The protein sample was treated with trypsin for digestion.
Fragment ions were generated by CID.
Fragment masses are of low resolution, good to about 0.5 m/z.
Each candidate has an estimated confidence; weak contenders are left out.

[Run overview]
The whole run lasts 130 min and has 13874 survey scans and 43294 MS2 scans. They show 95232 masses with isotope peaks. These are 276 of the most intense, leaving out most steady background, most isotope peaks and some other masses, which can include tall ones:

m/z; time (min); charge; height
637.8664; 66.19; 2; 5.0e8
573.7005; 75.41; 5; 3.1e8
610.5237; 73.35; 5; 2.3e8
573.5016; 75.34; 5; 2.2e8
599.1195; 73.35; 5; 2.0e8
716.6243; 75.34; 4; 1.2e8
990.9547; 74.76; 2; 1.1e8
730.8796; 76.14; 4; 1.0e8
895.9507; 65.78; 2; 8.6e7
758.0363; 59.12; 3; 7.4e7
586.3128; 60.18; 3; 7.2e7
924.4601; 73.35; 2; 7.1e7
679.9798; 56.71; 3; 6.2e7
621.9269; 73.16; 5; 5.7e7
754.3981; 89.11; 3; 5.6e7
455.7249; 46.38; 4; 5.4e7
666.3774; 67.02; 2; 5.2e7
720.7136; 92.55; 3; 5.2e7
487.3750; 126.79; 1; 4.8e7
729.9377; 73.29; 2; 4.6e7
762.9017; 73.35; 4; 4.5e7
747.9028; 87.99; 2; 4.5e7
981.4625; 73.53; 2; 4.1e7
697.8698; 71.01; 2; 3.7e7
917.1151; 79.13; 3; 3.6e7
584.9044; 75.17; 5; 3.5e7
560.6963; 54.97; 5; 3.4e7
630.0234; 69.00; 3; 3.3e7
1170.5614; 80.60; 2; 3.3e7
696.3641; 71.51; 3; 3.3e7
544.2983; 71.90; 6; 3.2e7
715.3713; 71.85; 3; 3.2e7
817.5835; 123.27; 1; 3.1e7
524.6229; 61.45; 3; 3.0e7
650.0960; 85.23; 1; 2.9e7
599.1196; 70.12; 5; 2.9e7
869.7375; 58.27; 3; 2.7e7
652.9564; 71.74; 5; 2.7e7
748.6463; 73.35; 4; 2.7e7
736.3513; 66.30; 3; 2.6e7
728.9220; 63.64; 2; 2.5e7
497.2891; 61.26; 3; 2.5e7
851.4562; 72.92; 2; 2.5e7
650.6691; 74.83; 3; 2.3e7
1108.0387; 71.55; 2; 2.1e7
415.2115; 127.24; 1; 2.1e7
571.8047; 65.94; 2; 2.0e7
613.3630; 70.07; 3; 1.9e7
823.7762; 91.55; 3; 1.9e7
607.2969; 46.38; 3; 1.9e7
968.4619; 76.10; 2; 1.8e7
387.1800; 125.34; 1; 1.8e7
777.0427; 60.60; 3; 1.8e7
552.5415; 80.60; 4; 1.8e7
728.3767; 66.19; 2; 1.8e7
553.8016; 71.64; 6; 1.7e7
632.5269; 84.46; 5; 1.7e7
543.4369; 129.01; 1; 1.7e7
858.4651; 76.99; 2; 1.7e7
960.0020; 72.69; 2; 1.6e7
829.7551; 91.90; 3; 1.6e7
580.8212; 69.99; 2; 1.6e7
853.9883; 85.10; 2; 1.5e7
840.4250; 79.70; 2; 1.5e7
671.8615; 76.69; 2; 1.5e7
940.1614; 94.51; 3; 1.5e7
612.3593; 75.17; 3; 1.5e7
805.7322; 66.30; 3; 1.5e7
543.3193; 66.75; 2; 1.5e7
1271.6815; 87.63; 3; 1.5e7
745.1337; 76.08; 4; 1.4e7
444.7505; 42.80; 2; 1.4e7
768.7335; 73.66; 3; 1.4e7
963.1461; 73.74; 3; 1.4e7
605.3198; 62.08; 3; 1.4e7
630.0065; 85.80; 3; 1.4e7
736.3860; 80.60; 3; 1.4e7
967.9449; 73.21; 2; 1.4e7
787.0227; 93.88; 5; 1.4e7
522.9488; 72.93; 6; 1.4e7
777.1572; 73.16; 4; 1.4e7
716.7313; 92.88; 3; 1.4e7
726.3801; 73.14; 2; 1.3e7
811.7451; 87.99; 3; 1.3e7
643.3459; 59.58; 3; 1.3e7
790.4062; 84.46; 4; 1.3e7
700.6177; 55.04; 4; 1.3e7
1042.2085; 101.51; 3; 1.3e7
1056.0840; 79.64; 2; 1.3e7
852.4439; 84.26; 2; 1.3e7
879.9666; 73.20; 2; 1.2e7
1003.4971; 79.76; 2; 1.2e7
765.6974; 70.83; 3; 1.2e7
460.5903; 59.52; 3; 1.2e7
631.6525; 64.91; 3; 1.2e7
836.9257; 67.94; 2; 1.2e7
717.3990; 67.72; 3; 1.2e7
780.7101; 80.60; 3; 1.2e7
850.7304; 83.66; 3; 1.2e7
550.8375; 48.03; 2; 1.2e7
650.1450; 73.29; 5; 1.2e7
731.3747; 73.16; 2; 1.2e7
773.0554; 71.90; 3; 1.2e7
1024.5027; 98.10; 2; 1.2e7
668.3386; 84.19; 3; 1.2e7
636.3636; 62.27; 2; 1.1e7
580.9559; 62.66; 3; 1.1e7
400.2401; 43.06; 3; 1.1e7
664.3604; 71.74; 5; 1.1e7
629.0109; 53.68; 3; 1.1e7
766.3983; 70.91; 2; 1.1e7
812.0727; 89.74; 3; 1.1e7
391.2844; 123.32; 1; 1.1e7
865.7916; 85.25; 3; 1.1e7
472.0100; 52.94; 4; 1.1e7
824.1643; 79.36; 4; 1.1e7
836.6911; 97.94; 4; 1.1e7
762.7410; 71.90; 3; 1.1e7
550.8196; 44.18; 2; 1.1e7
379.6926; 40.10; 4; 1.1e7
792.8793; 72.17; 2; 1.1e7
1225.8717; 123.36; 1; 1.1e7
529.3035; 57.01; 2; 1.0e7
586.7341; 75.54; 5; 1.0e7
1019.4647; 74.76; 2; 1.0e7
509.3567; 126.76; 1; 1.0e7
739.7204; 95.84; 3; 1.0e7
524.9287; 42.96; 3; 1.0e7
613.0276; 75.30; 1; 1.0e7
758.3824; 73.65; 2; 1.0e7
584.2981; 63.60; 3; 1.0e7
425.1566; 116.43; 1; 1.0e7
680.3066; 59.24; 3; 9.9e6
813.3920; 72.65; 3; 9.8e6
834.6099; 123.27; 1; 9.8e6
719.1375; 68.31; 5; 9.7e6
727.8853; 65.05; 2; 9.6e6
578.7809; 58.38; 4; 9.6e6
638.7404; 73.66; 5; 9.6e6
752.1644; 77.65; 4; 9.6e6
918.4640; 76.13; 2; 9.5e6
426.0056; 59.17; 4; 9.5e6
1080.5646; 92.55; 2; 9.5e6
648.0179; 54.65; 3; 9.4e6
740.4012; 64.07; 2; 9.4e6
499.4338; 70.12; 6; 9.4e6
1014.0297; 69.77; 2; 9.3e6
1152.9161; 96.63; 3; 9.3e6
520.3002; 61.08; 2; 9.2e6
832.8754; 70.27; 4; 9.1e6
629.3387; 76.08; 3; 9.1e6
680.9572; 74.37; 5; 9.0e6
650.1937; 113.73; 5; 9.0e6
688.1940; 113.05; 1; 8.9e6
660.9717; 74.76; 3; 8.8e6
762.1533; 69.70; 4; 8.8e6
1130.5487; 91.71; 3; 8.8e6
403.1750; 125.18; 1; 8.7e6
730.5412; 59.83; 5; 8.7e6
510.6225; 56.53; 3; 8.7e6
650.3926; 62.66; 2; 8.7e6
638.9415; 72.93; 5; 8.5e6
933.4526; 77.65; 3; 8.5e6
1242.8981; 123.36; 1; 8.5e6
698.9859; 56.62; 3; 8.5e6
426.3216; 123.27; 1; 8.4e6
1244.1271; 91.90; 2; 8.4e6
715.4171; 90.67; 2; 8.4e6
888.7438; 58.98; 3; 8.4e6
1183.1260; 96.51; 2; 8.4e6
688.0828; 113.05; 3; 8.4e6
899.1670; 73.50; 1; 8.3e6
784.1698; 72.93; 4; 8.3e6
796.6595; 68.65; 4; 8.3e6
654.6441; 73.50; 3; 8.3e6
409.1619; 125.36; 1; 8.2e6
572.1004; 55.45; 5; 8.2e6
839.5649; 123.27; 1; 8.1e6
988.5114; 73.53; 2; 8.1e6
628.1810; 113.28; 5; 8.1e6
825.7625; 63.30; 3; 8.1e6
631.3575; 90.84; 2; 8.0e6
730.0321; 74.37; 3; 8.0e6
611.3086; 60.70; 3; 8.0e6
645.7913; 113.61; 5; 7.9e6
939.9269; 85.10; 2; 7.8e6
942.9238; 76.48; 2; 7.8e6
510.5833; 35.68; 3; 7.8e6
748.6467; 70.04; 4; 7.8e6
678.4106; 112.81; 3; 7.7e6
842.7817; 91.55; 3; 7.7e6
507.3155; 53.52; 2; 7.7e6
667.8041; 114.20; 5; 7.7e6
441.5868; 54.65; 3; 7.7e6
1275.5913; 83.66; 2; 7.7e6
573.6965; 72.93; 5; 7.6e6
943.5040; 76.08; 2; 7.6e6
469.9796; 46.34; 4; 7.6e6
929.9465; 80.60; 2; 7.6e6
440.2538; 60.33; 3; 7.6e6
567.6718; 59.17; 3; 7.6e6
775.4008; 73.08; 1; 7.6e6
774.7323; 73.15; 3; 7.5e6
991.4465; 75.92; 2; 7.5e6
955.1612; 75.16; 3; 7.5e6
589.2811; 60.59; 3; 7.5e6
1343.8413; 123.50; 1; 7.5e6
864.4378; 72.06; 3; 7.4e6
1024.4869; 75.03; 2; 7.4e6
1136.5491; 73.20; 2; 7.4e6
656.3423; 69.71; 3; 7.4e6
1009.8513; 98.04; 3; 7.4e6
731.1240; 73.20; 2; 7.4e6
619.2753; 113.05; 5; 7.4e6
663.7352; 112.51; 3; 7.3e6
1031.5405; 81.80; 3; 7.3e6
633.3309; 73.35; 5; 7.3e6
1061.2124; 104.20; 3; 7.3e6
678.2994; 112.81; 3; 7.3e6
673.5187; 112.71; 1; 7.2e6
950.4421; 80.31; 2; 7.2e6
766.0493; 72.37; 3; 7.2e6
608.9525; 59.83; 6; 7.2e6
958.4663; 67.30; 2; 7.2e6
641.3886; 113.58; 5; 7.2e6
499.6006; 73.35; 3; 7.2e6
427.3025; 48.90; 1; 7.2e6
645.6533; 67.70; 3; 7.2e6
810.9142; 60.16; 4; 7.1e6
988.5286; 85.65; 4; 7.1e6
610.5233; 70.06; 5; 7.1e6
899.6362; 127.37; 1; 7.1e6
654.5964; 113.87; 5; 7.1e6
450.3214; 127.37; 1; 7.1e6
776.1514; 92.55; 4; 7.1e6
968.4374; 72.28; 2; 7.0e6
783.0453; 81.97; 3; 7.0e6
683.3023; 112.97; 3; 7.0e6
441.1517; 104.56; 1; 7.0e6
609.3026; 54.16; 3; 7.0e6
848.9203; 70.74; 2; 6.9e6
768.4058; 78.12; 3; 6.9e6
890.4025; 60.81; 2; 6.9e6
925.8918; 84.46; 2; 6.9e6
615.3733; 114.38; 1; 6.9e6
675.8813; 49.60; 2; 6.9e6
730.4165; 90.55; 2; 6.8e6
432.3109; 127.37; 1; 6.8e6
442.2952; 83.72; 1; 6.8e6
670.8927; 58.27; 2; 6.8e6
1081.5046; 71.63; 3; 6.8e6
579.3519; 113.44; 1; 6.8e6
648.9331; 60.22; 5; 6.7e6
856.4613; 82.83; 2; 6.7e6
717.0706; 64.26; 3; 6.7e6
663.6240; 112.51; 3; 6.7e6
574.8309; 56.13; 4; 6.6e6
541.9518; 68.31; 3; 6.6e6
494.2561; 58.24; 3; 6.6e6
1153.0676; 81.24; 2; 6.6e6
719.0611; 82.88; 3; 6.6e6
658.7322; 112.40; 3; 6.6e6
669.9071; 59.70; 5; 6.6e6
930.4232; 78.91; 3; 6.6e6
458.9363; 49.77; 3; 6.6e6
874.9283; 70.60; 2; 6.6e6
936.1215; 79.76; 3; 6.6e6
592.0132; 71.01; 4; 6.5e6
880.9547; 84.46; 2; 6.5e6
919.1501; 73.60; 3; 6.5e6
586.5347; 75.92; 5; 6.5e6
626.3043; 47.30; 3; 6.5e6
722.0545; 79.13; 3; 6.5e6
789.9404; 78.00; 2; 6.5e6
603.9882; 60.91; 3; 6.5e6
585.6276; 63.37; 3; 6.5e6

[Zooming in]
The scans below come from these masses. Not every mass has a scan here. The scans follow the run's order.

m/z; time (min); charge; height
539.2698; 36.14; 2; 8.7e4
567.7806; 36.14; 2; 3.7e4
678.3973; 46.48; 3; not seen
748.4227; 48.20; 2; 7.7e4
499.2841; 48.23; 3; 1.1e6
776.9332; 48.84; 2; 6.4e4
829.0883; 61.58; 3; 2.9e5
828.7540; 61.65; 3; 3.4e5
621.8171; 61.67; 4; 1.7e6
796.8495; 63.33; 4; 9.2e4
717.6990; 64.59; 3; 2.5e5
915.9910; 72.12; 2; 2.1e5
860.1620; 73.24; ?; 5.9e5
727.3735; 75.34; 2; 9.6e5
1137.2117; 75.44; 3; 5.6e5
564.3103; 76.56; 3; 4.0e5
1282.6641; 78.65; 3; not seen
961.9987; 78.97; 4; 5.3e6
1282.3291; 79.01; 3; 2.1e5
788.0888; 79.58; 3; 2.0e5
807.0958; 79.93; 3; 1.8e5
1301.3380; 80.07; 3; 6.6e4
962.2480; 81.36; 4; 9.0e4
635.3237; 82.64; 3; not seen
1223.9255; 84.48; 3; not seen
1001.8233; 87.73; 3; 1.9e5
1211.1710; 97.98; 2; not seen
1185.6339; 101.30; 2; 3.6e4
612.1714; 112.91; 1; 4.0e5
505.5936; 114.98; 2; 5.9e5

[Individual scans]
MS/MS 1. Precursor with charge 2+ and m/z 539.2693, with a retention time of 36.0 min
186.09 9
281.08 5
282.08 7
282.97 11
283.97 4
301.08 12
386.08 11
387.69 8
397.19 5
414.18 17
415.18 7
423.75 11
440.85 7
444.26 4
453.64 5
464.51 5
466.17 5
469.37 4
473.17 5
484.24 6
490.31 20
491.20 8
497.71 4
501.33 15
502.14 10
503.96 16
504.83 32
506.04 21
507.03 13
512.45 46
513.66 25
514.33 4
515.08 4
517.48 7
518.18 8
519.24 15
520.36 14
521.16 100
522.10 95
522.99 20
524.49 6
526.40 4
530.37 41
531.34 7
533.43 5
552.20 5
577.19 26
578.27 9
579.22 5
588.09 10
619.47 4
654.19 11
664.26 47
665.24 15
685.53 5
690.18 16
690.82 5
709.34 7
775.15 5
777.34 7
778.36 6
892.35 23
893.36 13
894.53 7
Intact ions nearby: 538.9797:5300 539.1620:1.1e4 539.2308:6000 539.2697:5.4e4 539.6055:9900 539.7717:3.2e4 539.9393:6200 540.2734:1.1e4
Possible sequences: {"GQDLSSPAFR": 0.99}
What each peak is:
- y4, 490.31
- y5, 577.19
- y6, 664.26
- y7, 777.34
- y8, 892.35
- b2, 186.09
- b3, 301.08
- b4, 414.18
- b5, 501.33
- b6, 588.09
- b3-H2O, 282.97
- b4-NH3, 397.19
- b5-NH3, 484.24
- a4, 386.08
- prec-H2O^2+, 530.37
- y4 isotope, 491.20
- y5 isotope, 578.27
- y6 isotope, 665.24
- y8 isotope, 893.36

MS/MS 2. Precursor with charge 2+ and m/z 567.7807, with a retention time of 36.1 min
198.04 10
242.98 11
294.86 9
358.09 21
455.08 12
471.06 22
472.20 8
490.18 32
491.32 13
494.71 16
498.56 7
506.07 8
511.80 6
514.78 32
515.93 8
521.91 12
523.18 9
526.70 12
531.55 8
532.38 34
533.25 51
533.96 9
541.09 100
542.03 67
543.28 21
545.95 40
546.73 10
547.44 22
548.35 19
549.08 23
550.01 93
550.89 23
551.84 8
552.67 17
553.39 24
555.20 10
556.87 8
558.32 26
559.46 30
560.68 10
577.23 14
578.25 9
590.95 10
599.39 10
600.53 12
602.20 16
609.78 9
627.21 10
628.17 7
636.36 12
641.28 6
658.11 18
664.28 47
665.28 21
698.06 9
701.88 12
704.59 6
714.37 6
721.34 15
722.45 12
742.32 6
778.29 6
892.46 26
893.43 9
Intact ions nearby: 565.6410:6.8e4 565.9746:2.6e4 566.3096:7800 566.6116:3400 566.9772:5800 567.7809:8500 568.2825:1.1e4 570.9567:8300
Compared with scan 1, this peptide measures about 57.02 Da heavier. Shared peaks include that scan's y4, y5, y6 and y8. Moved by the same mass: that scan's b2 to 242.98, b3 to 358.09, b4 to 471.06, b5 to 558.32.
Possible sequences: {"(cam)-GQDLSSPAFR": 0.70, "another sequence or form": 0.30}
What each peak is:
- y4, 490.18
- y5, 577.23
- y6, 664.28
- y8, 892.46
- b2, 242.98
- b3, 358.09
- b4, 471.06
- b5, 558.32
- b7, 742.32
- b6-H2O, 627.21
- a7, 714.37
- y4 isotope, 491.32
- y6 isotope, 665.28
- y8 isotope, 893.43

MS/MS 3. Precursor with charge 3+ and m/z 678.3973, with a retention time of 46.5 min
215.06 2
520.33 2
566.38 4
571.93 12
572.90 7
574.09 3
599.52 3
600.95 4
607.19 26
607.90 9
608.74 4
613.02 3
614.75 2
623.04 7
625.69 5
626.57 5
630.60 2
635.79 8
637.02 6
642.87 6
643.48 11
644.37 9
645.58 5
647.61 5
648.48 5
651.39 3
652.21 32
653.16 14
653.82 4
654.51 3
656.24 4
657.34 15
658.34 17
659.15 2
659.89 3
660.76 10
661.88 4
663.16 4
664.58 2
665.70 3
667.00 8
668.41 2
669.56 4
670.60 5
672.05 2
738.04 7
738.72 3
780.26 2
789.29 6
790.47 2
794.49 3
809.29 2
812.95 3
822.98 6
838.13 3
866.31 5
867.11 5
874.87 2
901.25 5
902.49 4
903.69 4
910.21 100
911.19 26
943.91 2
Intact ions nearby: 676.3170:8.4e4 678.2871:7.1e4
Possible sequences: unidentified

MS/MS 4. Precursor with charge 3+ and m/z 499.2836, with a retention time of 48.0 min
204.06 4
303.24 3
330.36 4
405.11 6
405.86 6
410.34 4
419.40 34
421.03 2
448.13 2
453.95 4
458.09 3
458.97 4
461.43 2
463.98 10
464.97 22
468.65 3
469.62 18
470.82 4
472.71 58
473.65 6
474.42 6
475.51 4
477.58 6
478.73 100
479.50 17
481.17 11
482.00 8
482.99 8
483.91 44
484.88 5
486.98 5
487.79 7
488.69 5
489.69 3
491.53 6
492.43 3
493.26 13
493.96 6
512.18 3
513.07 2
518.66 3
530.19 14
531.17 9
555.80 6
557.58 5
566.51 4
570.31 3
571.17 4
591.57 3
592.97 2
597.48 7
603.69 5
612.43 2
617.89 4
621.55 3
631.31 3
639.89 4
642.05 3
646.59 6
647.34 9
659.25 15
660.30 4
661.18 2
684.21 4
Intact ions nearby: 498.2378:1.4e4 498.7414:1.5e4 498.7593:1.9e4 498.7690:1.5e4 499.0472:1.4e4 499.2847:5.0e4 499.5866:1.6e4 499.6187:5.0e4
Possible sequences: {"VRAWGPGLEGGIVGK": 0.99}
What each peak is:
- y2, 204.06
- y3, 303.24
- y6, 530.19
- y7, 659.25
- y10^2+, 463.98
- b5, 570.31
- b8^2+, 419.40
- b9^2+, 483.91
- b13^2+, 647.34
- prec-H2O^3+, 493.26
- y7 isotope, 660.30

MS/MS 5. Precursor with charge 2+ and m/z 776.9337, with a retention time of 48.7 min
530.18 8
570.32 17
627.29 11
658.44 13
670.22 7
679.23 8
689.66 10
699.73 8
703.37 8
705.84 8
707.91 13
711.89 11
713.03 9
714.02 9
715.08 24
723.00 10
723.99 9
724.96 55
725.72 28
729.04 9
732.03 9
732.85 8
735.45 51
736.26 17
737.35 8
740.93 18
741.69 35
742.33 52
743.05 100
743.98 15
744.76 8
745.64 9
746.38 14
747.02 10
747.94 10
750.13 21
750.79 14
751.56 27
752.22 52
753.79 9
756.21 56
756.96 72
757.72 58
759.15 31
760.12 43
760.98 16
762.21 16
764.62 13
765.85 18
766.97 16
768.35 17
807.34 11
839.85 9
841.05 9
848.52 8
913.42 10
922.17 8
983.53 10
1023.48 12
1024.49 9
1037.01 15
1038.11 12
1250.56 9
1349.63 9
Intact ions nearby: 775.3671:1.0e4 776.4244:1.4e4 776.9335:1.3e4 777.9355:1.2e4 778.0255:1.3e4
Possible sequences: not identified

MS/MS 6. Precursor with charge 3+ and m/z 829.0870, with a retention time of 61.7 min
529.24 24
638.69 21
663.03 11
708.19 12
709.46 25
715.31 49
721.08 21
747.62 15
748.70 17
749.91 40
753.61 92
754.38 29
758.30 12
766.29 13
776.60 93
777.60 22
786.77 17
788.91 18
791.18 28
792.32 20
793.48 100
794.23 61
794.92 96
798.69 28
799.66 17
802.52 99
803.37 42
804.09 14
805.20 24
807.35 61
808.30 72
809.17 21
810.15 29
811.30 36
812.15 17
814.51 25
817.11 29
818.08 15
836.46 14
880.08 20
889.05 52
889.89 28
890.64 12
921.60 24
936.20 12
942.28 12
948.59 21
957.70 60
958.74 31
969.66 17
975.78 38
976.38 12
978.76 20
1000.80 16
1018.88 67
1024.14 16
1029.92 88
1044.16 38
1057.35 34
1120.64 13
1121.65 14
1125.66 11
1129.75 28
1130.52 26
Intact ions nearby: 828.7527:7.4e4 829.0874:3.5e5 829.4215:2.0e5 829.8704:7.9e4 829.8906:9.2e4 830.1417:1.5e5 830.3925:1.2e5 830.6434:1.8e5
Possible sequences: no reliable match

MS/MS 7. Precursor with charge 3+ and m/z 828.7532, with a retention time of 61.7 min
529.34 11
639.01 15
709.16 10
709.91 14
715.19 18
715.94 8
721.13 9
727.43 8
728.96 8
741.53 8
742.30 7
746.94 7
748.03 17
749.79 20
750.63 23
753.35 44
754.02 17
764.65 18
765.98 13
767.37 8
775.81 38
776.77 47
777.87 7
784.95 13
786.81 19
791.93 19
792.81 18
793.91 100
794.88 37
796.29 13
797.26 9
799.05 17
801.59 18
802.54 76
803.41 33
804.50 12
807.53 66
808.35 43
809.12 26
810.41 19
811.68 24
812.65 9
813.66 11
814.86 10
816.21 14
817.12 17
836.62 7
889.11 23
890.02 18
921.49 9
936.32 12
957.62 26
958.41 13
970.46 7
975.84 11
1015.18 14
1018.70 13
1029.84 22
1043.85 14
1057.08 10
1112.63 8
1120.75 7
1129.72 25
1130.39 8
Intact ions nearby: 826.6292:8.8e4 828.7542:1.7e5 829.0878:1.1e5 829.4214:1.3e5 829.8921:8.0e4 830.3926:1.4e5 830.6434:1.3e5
Possible sequences: {"LIDNDHYDSENIAAIRDGLLAR": 0.90}
What each peak is:
- y5, 529.34
- y15^2+, 807.53
- y16^2+, 889.11
- y17^2+, 957.62
- y18^2+, 1015.18
- y20^2+, 1129.72
- y20^3+, 753.35
- b12^2+ or y19^3+, 715.19

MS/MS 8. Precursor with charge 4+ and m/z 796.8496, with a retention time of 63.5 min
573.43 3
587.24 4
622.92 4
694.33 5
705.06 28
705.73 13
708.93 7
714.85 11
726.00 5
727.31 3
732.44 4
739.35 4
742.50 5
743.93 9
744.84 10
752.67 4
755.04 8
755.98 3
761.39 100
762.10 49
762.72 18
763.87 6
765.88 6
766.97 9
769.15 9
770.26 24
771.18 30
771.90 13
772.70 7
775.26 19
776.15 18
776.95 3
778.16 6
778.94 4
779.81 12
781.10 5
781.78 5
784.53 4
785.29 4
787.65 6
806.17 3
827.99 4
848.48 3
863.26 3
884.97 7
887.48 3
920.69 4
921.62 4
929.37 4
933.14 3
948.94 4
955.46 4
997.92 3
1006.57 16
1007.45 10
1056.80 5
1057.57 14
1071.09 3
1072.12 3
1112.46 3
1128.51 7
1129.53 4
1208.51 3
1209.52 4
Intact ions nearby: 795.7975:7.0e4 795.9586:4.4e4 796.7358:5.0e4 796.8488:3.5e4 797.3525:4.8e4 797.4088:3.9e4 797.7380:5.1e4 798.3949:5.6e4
Possible sequences: {"MHGLC(cam)GIC(cam)DEN(deam)GANDFTLRDGTVTTDWK": 0.90}
What each peak is:
- y14^2+, 827.99
- y15^2+, 884.97
- y18^2+, 1006.57
- y19^2+, 1071.09
- y20^2+, 1128.51
- b7, 769.15
- b8, 929.37

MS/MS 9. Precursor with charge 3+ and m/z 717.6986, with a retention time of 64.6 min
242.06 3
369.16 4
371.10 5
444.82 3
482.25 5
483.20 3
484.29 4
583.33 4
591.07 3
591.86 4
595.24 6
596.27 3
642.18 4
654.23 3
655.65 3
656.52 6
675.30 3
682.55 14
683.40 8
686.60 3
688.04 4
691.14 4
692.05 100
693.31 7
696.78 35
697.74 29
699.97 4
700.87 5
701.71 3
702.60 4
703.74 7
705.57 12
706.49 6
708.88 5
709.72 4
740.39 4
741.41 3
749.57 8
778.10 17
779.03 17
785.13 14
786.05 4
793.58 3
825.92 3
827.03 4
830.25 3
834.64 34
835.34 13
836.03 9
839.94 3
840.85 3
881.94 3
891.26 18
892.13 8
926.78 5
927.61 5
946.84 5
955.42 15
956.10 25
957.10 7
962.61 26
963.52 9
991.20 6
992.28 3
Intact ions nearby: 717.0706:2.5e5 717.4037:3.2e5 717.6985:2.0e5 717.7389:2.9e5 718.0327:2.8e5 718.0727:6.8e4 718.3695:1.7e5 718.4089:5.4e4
Possible sequences: {"(cam)-IAELVAAEFFDQGDRERK": 0.40, "another sequence or form": 0.60}
What each peak is:
- y12^2+, 749.57
- y13^2+, 785.13
- y14^2+, 834.64
- y15^2+, 891.26
- y16^2+, 955.42
- y17^2+, 991.20
- b2, 242.06
- b3, 371.10
- b4, 484.29
- b5, 583.33
- b6, 654.23
- b12^2+, 696.78

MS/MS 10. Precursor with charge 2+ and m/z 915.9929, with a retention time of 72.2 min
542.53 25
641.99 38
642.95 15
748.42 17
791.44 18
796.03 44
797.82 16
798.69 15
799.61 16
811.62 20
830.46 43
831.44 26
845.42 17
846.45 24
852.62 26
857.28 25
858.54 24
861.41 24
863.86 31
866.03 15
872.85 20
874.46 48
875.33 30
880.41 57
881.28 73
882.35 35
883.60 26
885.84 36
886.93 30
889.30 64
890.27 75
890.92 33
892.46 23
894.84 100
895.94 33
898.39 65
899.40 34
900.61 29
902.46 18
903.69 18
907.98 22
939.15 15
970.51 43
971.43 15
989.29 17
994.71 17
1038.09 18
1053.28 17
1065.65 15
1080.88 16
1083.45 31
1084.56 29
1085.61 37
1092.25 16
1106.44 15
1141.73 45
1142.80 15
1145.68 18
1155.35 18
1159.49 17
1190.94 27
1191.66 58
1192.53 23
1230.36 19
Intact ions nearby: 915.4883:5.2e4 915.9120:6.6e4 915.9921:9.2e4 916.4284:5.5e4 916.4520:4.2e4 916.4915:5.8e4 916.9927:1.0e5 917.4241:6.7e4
Possible sequences: unassigned

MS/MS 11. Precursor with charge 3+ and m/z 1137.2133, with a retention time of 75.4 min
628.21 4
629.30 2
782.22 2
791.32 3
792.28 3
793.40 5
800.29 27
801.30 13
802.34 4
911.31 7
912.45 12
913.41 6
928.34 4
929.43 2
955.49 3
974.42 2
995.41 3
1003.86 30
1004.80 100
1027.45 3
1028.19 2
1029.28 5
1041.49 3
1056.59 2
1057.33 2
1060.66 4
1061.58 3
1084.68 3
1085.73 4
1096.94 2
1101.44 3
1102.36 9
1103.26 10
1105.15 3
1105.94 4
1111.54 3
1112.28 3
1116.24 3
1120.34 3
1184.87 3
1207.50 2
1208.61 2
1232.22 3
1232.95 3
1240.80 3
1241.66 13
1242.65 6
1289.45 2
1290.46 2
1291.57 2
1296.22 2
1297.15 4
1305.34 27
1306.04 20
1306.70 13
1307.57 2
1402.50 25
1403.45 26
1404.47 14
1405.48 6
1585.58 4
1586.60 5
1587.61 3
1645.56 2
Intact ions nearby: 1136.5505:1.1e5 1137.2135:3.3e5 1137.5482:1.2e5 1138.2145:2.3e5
Possible sequences: {"LGEHAC(cam)PFTFEIPPNLPC(cam)SVTLQPGPEDTGK picked at isotope +1": 0.90}
What each peak is:
- y8, 800.29
- y9, 928.34
- y10, 1041.49
- y12, 1241.66
- y15, 1585.58
- y15^2+, 793.40
- y18^2+, 955.49
- y19^2+, 1003.86
- y20^2+, 1060.66
- b11, 1289.45
- b12, 1402.50
- b19^2+, 1084.68
- b23^2+, 1305.34
- b8 or b16^2+, 912.45
- y8 isotope, 801.30
- y9 isotope, 929.43
- y12 isotope, 1242.65
- b11 isotope, 1290.46
- b12 isotope, 1403.45

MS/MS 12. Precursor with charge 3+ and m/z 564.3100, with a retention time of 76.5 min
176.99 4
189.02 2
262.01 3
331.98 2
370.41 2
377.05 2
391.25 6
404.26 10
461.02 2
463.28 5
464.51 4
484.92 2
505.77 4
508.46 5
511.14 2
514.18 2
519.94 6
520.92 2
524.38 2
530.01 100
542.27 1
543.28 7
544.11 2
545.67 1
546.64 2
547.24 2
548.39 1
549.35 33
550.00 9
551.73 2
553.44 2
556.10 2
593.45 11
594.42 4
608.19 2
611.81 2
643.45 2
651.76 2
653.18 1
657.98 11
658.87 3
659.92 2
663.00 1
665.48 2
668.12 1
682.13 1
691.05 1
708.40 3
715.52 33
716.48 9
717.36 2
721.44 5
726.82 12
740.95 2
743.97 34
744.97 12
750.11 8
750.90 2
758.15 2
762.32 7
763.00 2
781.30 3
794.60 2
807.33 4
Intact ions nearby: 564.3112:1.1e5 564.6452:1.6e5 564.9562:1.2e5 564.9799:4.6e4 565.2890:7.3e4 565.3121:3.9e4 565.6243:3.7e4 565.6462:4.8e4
Possible sequences: {"(cam)-FGDEFLGELRLPLK": 0.60, "(cam)-FGDEFLGELRIPLK": 0.25, "another sequence or form": 0.15}
These differ only by I and L, which have the same mass.
What each peak is, taking the likeliest candidate:
- y8^2+, 463.28
- y9^2+, 519.94
- y10^2+, 593.45
- y11^2+, 657.98
- y12^2+, 715.52
- y13^2+, 743.97
- b2, 262.01

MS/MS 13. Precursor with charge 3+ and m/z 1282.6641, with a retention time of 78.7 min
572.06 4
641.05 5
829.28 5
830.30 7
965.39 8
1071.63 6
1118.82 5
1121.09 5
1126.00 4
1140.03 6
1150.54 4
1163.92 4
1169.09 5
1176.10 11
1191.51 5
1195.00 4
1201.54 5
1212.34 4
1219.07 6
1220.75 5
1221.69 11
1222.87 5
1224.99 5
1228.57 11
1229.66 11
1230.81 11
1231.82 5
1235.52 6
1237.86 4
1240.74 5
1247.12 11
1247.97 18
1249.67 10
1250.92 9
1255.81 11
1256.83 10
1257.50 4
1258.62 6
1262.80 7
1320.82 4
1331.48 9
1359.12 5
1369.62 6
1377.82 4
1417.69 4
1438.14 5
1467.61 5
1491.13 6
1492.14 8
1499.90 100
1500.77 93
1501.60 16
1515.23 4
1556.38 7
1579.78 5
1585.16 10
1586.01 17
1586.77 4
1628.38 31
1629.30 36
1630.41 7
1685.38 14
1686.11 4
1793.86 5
Possible sequences: {"C(cam)TNTISGIPFNSISLVNVYRPGVHC(cam)ADVEVIATLK picked at isotope +1": 0.40, "another sequence or form": 0.60}
What each peak is:
- y22^2+, 1220.75
- y24^2+, 1320.82
- y27^2+, 1499.90
- y28^2+, 1556.38
- y29^2+, 1585.16
- y30^2+, 1628.38
- y31^2+, 1685.38
- y11-NH3, 1201.54
- b8-NH3, 830.30

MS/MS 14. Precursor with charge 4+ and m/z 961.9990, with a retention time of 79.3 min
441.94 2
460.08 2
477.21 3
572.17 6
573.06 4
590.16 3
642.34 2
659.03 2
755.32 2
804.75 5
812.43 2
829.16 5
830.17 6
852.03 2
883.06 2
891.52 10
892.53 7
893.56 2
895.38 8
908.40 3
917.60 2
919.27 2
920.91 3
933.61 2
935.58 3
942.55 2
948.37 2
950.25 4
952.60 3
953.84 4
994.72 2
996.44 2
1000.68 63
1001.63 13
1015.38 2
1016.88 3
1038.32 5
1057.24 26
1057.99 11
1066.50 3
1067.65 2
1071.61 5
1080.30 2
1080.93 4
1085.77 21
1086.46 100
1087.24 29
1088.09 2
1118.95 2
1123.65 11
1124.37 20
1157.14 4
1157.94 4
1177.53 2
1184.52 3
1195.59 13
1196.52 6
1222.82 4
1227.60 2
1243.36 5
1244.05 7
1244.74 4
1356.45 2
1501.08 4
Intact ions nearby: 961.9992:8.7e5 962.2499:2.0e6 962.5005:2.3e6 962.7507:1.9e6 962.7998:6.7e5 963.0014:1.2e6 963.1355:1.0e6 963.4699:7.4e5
Possible sequences: {"C(cam)TNTISGIPFNSISLVNVYRPGVHC(cam)ADVEVIATLK": 0.90}
What each peak is:
- y16^2+, 883.06
- y27^3+, 1000.68
- y29^3+, 1057.24
- y31^3+, 1123.65
- y33^3+, 1195.59
- b4, 477.21
- b5, 590.16
- b5-H2O, 572.17

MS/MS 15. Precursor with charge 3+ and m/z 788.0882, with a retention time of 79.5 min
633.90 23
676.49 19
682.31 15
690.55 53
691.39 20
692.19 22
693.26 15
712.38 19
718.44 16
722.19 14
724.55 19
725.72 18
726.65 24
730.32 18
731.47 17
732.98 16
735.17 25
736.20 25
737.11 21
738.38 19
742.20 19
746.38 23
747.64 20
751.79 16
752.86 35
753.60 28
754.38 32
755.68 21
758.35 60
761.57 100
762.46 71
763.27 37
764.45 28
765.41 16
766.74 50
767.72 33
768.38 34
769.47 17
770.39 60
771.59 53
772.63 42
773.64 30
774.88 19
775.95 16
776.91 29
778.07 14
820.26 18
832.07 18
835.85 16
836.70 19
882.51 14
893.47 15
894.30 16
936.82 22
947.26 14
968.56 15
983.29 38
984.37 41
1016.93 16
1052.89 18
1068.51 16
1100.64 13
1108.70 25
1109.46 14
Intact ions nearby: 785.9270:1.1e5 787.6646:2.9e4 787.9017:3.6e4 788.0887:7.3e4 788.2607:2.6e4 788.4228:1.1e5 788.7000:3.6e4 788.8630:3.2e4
Possible sequences: {"KLLVDSQLLQQLYQDSDDLK": 0.90}
What each peak is:
- y6, 692.19
- y7, 820.26
- y8, 983.29
- b11^2+, 633.90
- b12^2+, 690.55
- b15^2+, 893.47
- b19^2+ or y19-H2O^2+, 1108.70

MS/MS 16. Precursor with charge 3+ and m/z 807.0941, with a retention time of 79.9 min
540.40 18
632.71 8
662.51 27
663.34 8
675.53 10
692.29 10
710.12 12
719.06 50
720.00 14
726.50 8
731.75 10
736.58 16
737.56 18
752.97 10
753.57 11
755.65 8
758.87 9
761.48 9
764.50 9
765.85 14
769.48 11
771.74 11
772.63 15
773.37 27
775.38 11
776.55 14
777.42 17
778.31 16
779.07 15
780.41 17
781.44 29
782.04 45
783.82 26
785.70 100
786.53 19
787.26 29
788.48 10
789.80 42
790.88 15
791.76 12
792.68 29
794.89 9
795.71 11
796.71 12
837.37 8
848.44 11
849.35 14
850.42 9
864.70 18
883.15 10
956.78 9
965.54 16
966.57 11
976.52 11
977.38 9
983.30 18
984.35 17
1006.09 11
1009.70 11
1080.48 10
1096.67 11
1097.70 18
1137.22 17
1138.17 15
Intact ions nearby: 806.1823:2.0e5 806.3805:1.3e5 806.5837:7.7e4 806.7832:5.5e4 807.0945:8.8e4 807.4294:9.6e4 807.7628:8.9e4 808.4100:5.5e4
Possible sequences: unidentified

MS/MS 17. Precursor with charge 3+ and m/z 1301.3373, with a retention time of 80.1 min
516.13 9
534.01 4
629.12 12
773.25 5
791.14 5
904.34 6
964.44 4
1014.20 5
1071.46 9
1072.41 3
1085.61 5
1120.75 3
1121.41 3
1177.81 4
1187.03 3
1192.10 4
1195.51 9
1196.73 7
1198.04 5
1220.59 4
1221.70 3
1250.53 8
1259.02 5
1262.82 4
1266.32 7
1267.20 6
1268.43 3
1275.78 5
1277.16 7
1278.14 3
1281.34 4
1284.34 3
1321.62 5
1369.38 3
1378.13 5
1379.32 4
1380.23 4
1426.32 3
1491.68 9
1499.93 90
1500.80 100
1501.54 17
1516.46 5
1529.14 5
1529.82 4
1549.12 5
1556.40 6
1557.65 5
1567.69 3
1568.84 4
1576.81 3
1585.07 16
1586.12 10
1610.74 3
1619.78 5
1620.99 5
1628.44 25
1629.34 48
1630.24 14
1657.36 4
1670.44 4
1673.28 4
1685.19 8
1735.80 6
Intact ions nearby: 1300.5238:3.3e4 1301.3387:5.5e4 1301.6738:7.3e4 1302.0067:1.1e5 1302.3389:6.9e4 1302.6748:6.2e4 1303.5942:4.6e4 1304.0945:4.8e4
Possible sequences: {"(cam)-C(cam)TNTISGIPFNSISLVNVYRPGVHC(cam)ADVEVIATLK": 0.40, "another sequence or form": 0.60}
What each peak is:
- y17^2+, 964.44
- y18^2+, 1014.20
- y19^2+, 1071.46
- y20^2+, 1120.75
- y22^2+, 1220.59
- y23^2+, 1277.16
- y27^2+, 1499.93
- y29^2+, 1585.07
- y30^2+, 1628.44
- y31^2+, 1685.19
- y33^3+, 1195.51
- b8, 904.34
- b29^2+, 1629.34
- y27-NH3^2+, 1491.68
- b4-H2O, 516.13
- b5-H2O, 629.12

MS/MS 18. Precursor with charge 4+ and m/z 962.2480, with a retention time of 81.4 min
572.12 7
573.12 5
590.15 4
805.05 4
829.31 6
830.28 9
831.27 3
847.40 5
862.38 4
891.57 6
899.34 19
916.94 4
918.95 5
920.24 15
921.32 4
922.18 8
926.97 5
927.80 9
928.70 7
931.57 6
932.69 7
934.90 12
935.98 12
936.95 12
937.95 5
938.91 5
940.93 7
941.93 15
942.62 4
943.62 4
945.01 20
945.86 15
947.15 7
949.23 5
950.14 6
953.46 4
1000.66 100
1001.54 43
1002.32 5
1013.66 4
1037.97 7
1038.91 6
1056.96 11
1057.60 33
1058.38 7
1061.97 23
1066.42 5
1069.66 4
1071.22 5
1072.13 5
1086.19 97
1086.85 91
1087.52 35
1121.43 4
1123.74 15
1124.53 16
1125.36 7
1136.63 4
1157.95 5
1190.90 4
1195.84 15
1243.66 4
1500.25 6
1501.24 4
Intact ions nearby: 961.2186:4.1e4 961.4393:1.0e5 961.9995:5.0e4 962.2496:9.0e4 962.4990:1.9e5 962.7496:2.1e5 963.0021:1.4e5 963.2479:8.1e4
Possible sequences: {"C(cam)TNTISGIPFNSISLVNVYRPGVHC(cam)ADVEVIATLK picked at isotope +1": 0.55, "C(cam)TNTISGIPFN(deam)SISLVNVYRPGVHC(cam)ADVEVIATLK": 0.15, "C(cam)TNTISGIPFNSISLVN(deam)VYRPGVHC(cam)ADVEVIATLK": 0.15, "another sequence or form": 0.15}
What each peak is, taking the likeliest candidate:
- y19^2+, 1071.22
- y27^3+, 1000.66
- y29^3+, 1056.96
- y30^3+, 1086.19
- y31^3+, 1123.74
- b5, 590.15
- b8, 847.40
- b8-H2O, 829.31
- b8-NH3, 830.28
- y19-H2O^2+ or b29-H2O^3+, 1061.97
- b8-NH3 isotope, 831.27

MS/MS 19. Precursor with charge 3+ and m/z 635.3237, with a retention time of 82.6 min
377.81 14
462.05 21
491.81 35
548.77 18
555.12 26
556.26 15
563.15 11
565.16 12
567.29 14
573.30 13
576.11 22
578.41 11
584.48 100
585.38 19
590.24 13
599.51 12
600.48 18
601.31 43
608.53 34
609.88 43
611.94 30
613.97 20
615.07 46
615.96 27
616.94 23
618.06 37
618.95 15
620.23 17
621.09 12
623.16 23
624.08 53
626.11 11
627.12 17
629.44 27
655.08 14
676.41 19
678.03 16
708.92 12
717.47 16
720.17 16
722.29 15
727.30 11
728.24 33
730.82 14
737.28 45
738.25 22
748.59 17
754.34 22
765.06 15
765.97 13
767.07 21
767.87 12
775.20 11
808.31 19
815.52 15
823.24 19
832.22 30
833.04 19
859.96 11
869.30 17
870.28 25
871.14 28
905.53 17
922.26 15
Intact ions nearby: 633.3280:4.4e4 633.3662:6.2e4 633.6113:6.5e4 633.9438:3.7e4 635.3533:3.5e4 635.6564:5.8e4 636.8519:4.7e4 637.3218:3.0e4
Possible sequences: {"(cam)-HEAFLVDLNAFENSIK": 0.50, "H(cam)EAFLVDLNAFENSIK": 0.15, "HE(cam)AFLVDLNAFENSIK": 0.05, "another sequence or form": 0.30}
The fragments leave the site open.
What each peak is, taking the likeliest candidate:
- y5, 590.24
- y6, 737.28
- y7, 808.31
- y8^2+, 462.05
- b6, 754.34
- b6^2+, 377.81
- b7, 869.30
- b8^2+, 491.81
- b9^2+, 548.77
- b10^2+, 584.48
- b12^2+, 722.29
- y6 isotope, 738.25

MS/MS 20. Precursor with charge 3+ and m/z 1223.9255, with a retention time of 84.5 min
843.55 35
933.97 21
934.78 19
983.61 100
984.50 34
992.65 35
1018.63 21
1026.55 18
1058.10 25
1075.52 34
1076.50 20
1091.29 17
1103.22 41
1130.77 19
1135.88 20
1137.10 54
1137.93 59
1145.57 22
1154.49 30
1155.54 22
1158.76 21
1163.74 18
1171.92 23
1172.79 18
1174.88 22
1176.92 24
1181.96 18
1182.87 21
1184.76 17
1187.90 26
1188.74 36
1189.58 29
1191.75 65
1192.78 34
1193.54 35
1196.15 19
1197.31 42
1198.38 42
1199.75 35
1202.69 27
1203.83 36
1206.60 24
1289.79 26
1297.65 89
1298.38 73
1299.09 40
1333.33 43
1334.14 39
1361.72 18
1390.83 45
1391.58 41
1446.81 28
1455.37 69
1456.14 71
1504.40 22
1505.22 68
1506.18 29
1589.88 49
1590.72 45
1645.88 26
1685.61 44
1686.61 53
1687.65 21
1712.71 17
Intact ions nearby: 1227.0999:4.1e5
Possible sequences: {"NFTQGLVEDAPDGSDASPLVHQAEVAQ(deam)QEFLEVK": 0.25, "NFTQGLVEDAPDGSDASPLVHQAEVAQQ(deam)EFLEVK": 0.20, "NFTQGLVEDAPDGSDASPLVHQ(deam)AEVAQQEFLEVK": 0.20, "NFTQGLVEDAPDGSDASPLVHQAEVAQQEFLEVK picked at isotope +1": 0.05, "another sequence or form": 0.30}
What each peak is, taking the likeliest candidate:
- y10, 1191.75
- y17^2+, 983.61
- y21^2+, 1163.74
- y24^2+, 1298.38
- y27^2+, 1456.14
- y28^2+, 1505.22
- y32^3+, 1137.10
- b10, 1075.52
- b25^2+, 1289.79
- b32^2+, 1712.71
- y27-H2O^2+, 1446.81
- b10 isotope, 1076.50
- y10 isotope, 1192.78

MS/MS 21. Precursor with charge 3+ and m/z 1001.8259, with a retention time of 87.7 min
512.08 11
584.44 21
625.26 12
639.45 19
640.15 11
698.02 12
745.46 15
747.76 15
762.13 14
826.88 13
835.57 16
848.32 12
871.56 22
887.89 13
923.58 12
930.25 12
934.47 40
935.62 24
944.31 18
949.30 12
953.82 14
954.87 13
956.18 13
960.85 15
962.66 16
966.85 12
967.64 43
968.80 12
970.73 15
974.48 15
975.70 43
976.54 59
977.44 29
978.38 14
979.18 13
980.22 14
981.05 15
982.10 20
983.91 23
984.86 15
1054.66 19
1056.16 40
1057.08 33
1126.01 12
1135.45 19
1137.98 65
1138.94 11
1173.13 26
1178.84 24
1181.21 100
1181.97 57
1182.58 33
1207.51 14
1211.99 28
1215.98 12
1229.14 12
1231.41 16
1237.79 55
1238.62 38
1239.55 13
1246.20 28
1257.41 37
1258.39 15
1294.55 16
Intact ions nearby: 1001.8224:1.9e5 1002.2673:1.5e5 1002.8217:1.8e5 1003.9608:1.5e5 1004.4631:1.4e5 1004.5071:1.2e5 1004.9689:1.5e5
Possible sequences: {"EASELLSYLQEAFQVQPEEHQQMLR": 0.90}
What each peak is:
- y9^2+, 584.44
- y11^2+, 698.02
- y12^2+, 762.13
- y13^2+, 835.57
- y17^2+, 1056.16
- y18^2+, 1137.98
- y19^2+, 1181.21
- y20^2+, 1237.79
- y21^2+, 1294.55
- b17^2+, 967.64
- b6-H2O, 625.26

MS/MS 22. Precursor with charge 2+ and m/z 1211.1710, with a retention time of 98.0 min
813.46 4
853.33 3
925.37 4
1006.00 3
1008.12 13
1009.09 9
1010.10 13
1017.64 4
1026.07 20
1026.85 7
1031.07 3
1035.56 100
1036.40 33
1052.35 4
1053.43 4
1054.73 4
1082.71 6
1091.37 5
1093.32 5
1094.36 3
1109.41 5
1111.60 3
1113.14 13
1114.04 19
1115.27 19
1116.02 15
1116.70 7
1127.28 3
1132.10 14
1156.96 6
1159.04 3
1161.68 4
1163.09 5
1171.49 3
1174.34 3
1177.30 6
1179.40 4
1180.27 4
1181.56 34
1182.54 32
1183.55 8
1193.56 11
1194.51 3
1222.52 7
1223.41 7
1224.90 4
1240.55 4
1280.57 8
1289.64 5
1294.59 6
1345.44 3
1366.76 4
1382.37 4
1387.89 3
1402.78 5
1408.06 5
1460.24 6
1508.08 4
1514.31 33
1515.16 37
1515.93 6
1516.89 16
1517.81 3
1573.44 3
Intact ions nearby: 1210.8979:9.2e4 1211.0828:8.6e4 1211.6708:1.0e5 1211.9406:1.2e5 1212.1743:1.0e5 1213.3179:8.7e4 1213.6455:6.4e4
Possible sequences: {"(cam)-LSLPDNDLTTLPASIANLINLR": 0.40, "another sequence or form": 0.60}
What each peak is:
- y7, 813.46
- y11, 1181.56
- y12, 1294.59
- y19^2+, 1026.07
- b8, 925.37
- b11, 1240.55
- b10-H2O, 1109.41
- b11-H2O, 1222.52
- y11 isotope, 1182.54

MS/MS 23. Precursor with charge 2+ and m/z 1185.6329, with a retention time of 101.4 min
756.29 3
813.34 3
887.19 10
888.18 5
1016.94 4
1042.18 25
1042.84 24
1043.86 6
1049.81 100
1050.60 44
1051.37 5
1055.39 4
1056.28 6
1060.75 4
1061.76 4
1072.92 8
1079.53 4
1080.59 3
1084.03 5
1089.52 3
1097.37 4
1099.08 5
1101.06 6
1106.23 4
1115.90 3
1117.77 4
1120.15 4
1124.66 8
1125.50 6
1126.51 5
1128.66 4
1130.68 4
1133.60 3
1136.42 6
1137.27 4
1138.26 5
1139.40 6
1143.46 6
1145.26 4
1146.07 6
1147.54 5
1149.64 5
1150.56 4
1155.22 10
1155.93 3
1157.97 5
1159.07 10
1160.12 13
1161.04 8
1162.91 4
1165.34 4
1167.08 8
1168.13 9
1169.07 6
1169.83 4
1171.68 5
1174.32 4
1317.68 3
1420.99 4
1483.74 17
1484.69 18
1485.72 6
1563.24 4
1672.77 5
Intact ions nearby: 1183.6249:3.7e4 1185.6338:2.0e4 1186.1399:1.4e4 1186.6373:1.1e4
Possible sequences: {"DIEVLEGMPLFAELSGNLVPVK": 0.90}
What each peak is:
- y8, 813.34
- y14, 1483.74
- b7, 756.29
- b8, 887.19
- b10-H2O, 1079.53
- b8 isotope, 888.18
- b10-H2O isotope, 1080.59
- y14 isotope, 1484.69

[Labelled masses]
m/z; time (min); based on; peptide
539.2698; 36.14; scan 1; GQDLSSPAFR
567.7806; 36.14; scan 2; (cam)-GQDLSSPAFR (uncertain)
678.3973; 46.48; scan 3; unknown
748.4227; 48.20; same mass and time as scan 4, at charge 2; VRAWGPGLEGGIVGK
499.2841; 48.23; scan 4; VRAWGPGLEGGIVGK
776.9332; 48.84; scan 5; unknown
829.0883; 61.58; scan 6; unknown
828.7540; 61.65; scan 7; LIDNDHYDSENIAAIRDGLLAR
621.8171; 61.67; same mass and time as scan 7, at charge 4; LIDNDHYDSENIAAIRDGLLAR
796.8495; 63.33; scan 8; MHGLC(cam)GIC(cam)DEN(deam)GANDFTLRDGTVTTDWK
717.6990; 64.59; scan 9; (cam)-IAELVAAEFFDQGDRERK (only a guess)
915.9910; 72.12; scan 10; unknown
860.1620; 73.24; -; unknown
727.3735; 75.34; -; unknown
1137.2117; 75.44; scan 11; LGEHAC(cam)PFTFEIPPNLPC(cam)SVTLQPGPEDTGK picked at isotope +1
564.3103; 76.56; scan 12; (cam)-FGDEFLGELRLPLK (I or L uncertain)
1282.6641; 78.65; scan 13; C(cam)TNTISGIPFNSISLVNVYRPGVHC(cam)ADVEVIATLK picked at isotope +1 (only a guess)
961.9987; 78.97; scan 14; C(cam)TNTISGIPFNSISLVNVYRPGVHC(cam)ADVEVIATLK
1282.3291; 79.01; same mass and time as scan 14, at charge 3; C(cam)TNTISGIPFNSISLVNVYRPGVHC(cam)ADVEVIATLK
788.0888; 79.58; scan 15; KLLVDSQLLQQLYQDSDDLK
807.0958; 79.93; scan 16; unknown
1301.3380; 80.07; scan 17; (cam)-C(cam)TNTISGIPFNSISLVNVYRPGVHC(cam)ADVEVIATLK (only a guess)
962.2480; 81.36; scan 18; C(cam)TNTISGIPFNSISLVNVYRPGVHC(cam)ADVEVIATLK picked at isotope +1 (modification uncertain)
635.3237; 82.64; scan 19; (cam)-HEAFLVDLNAFENSIK (uncertain)
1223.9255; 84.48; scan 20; NFTQGLVEDAPDGSDASPLVHQAEVAQ(deam)QEFLEVK (only a guess)
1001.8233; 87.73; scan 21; EASELLSYLQEAFQVQPEEHQQMLR
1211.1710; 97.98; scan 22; (cam)-LSLPDNDLTTLPASIANLINLR (only a guess)
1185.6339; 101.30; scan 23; DIEVLEGMPLFAELSGNLVPVK
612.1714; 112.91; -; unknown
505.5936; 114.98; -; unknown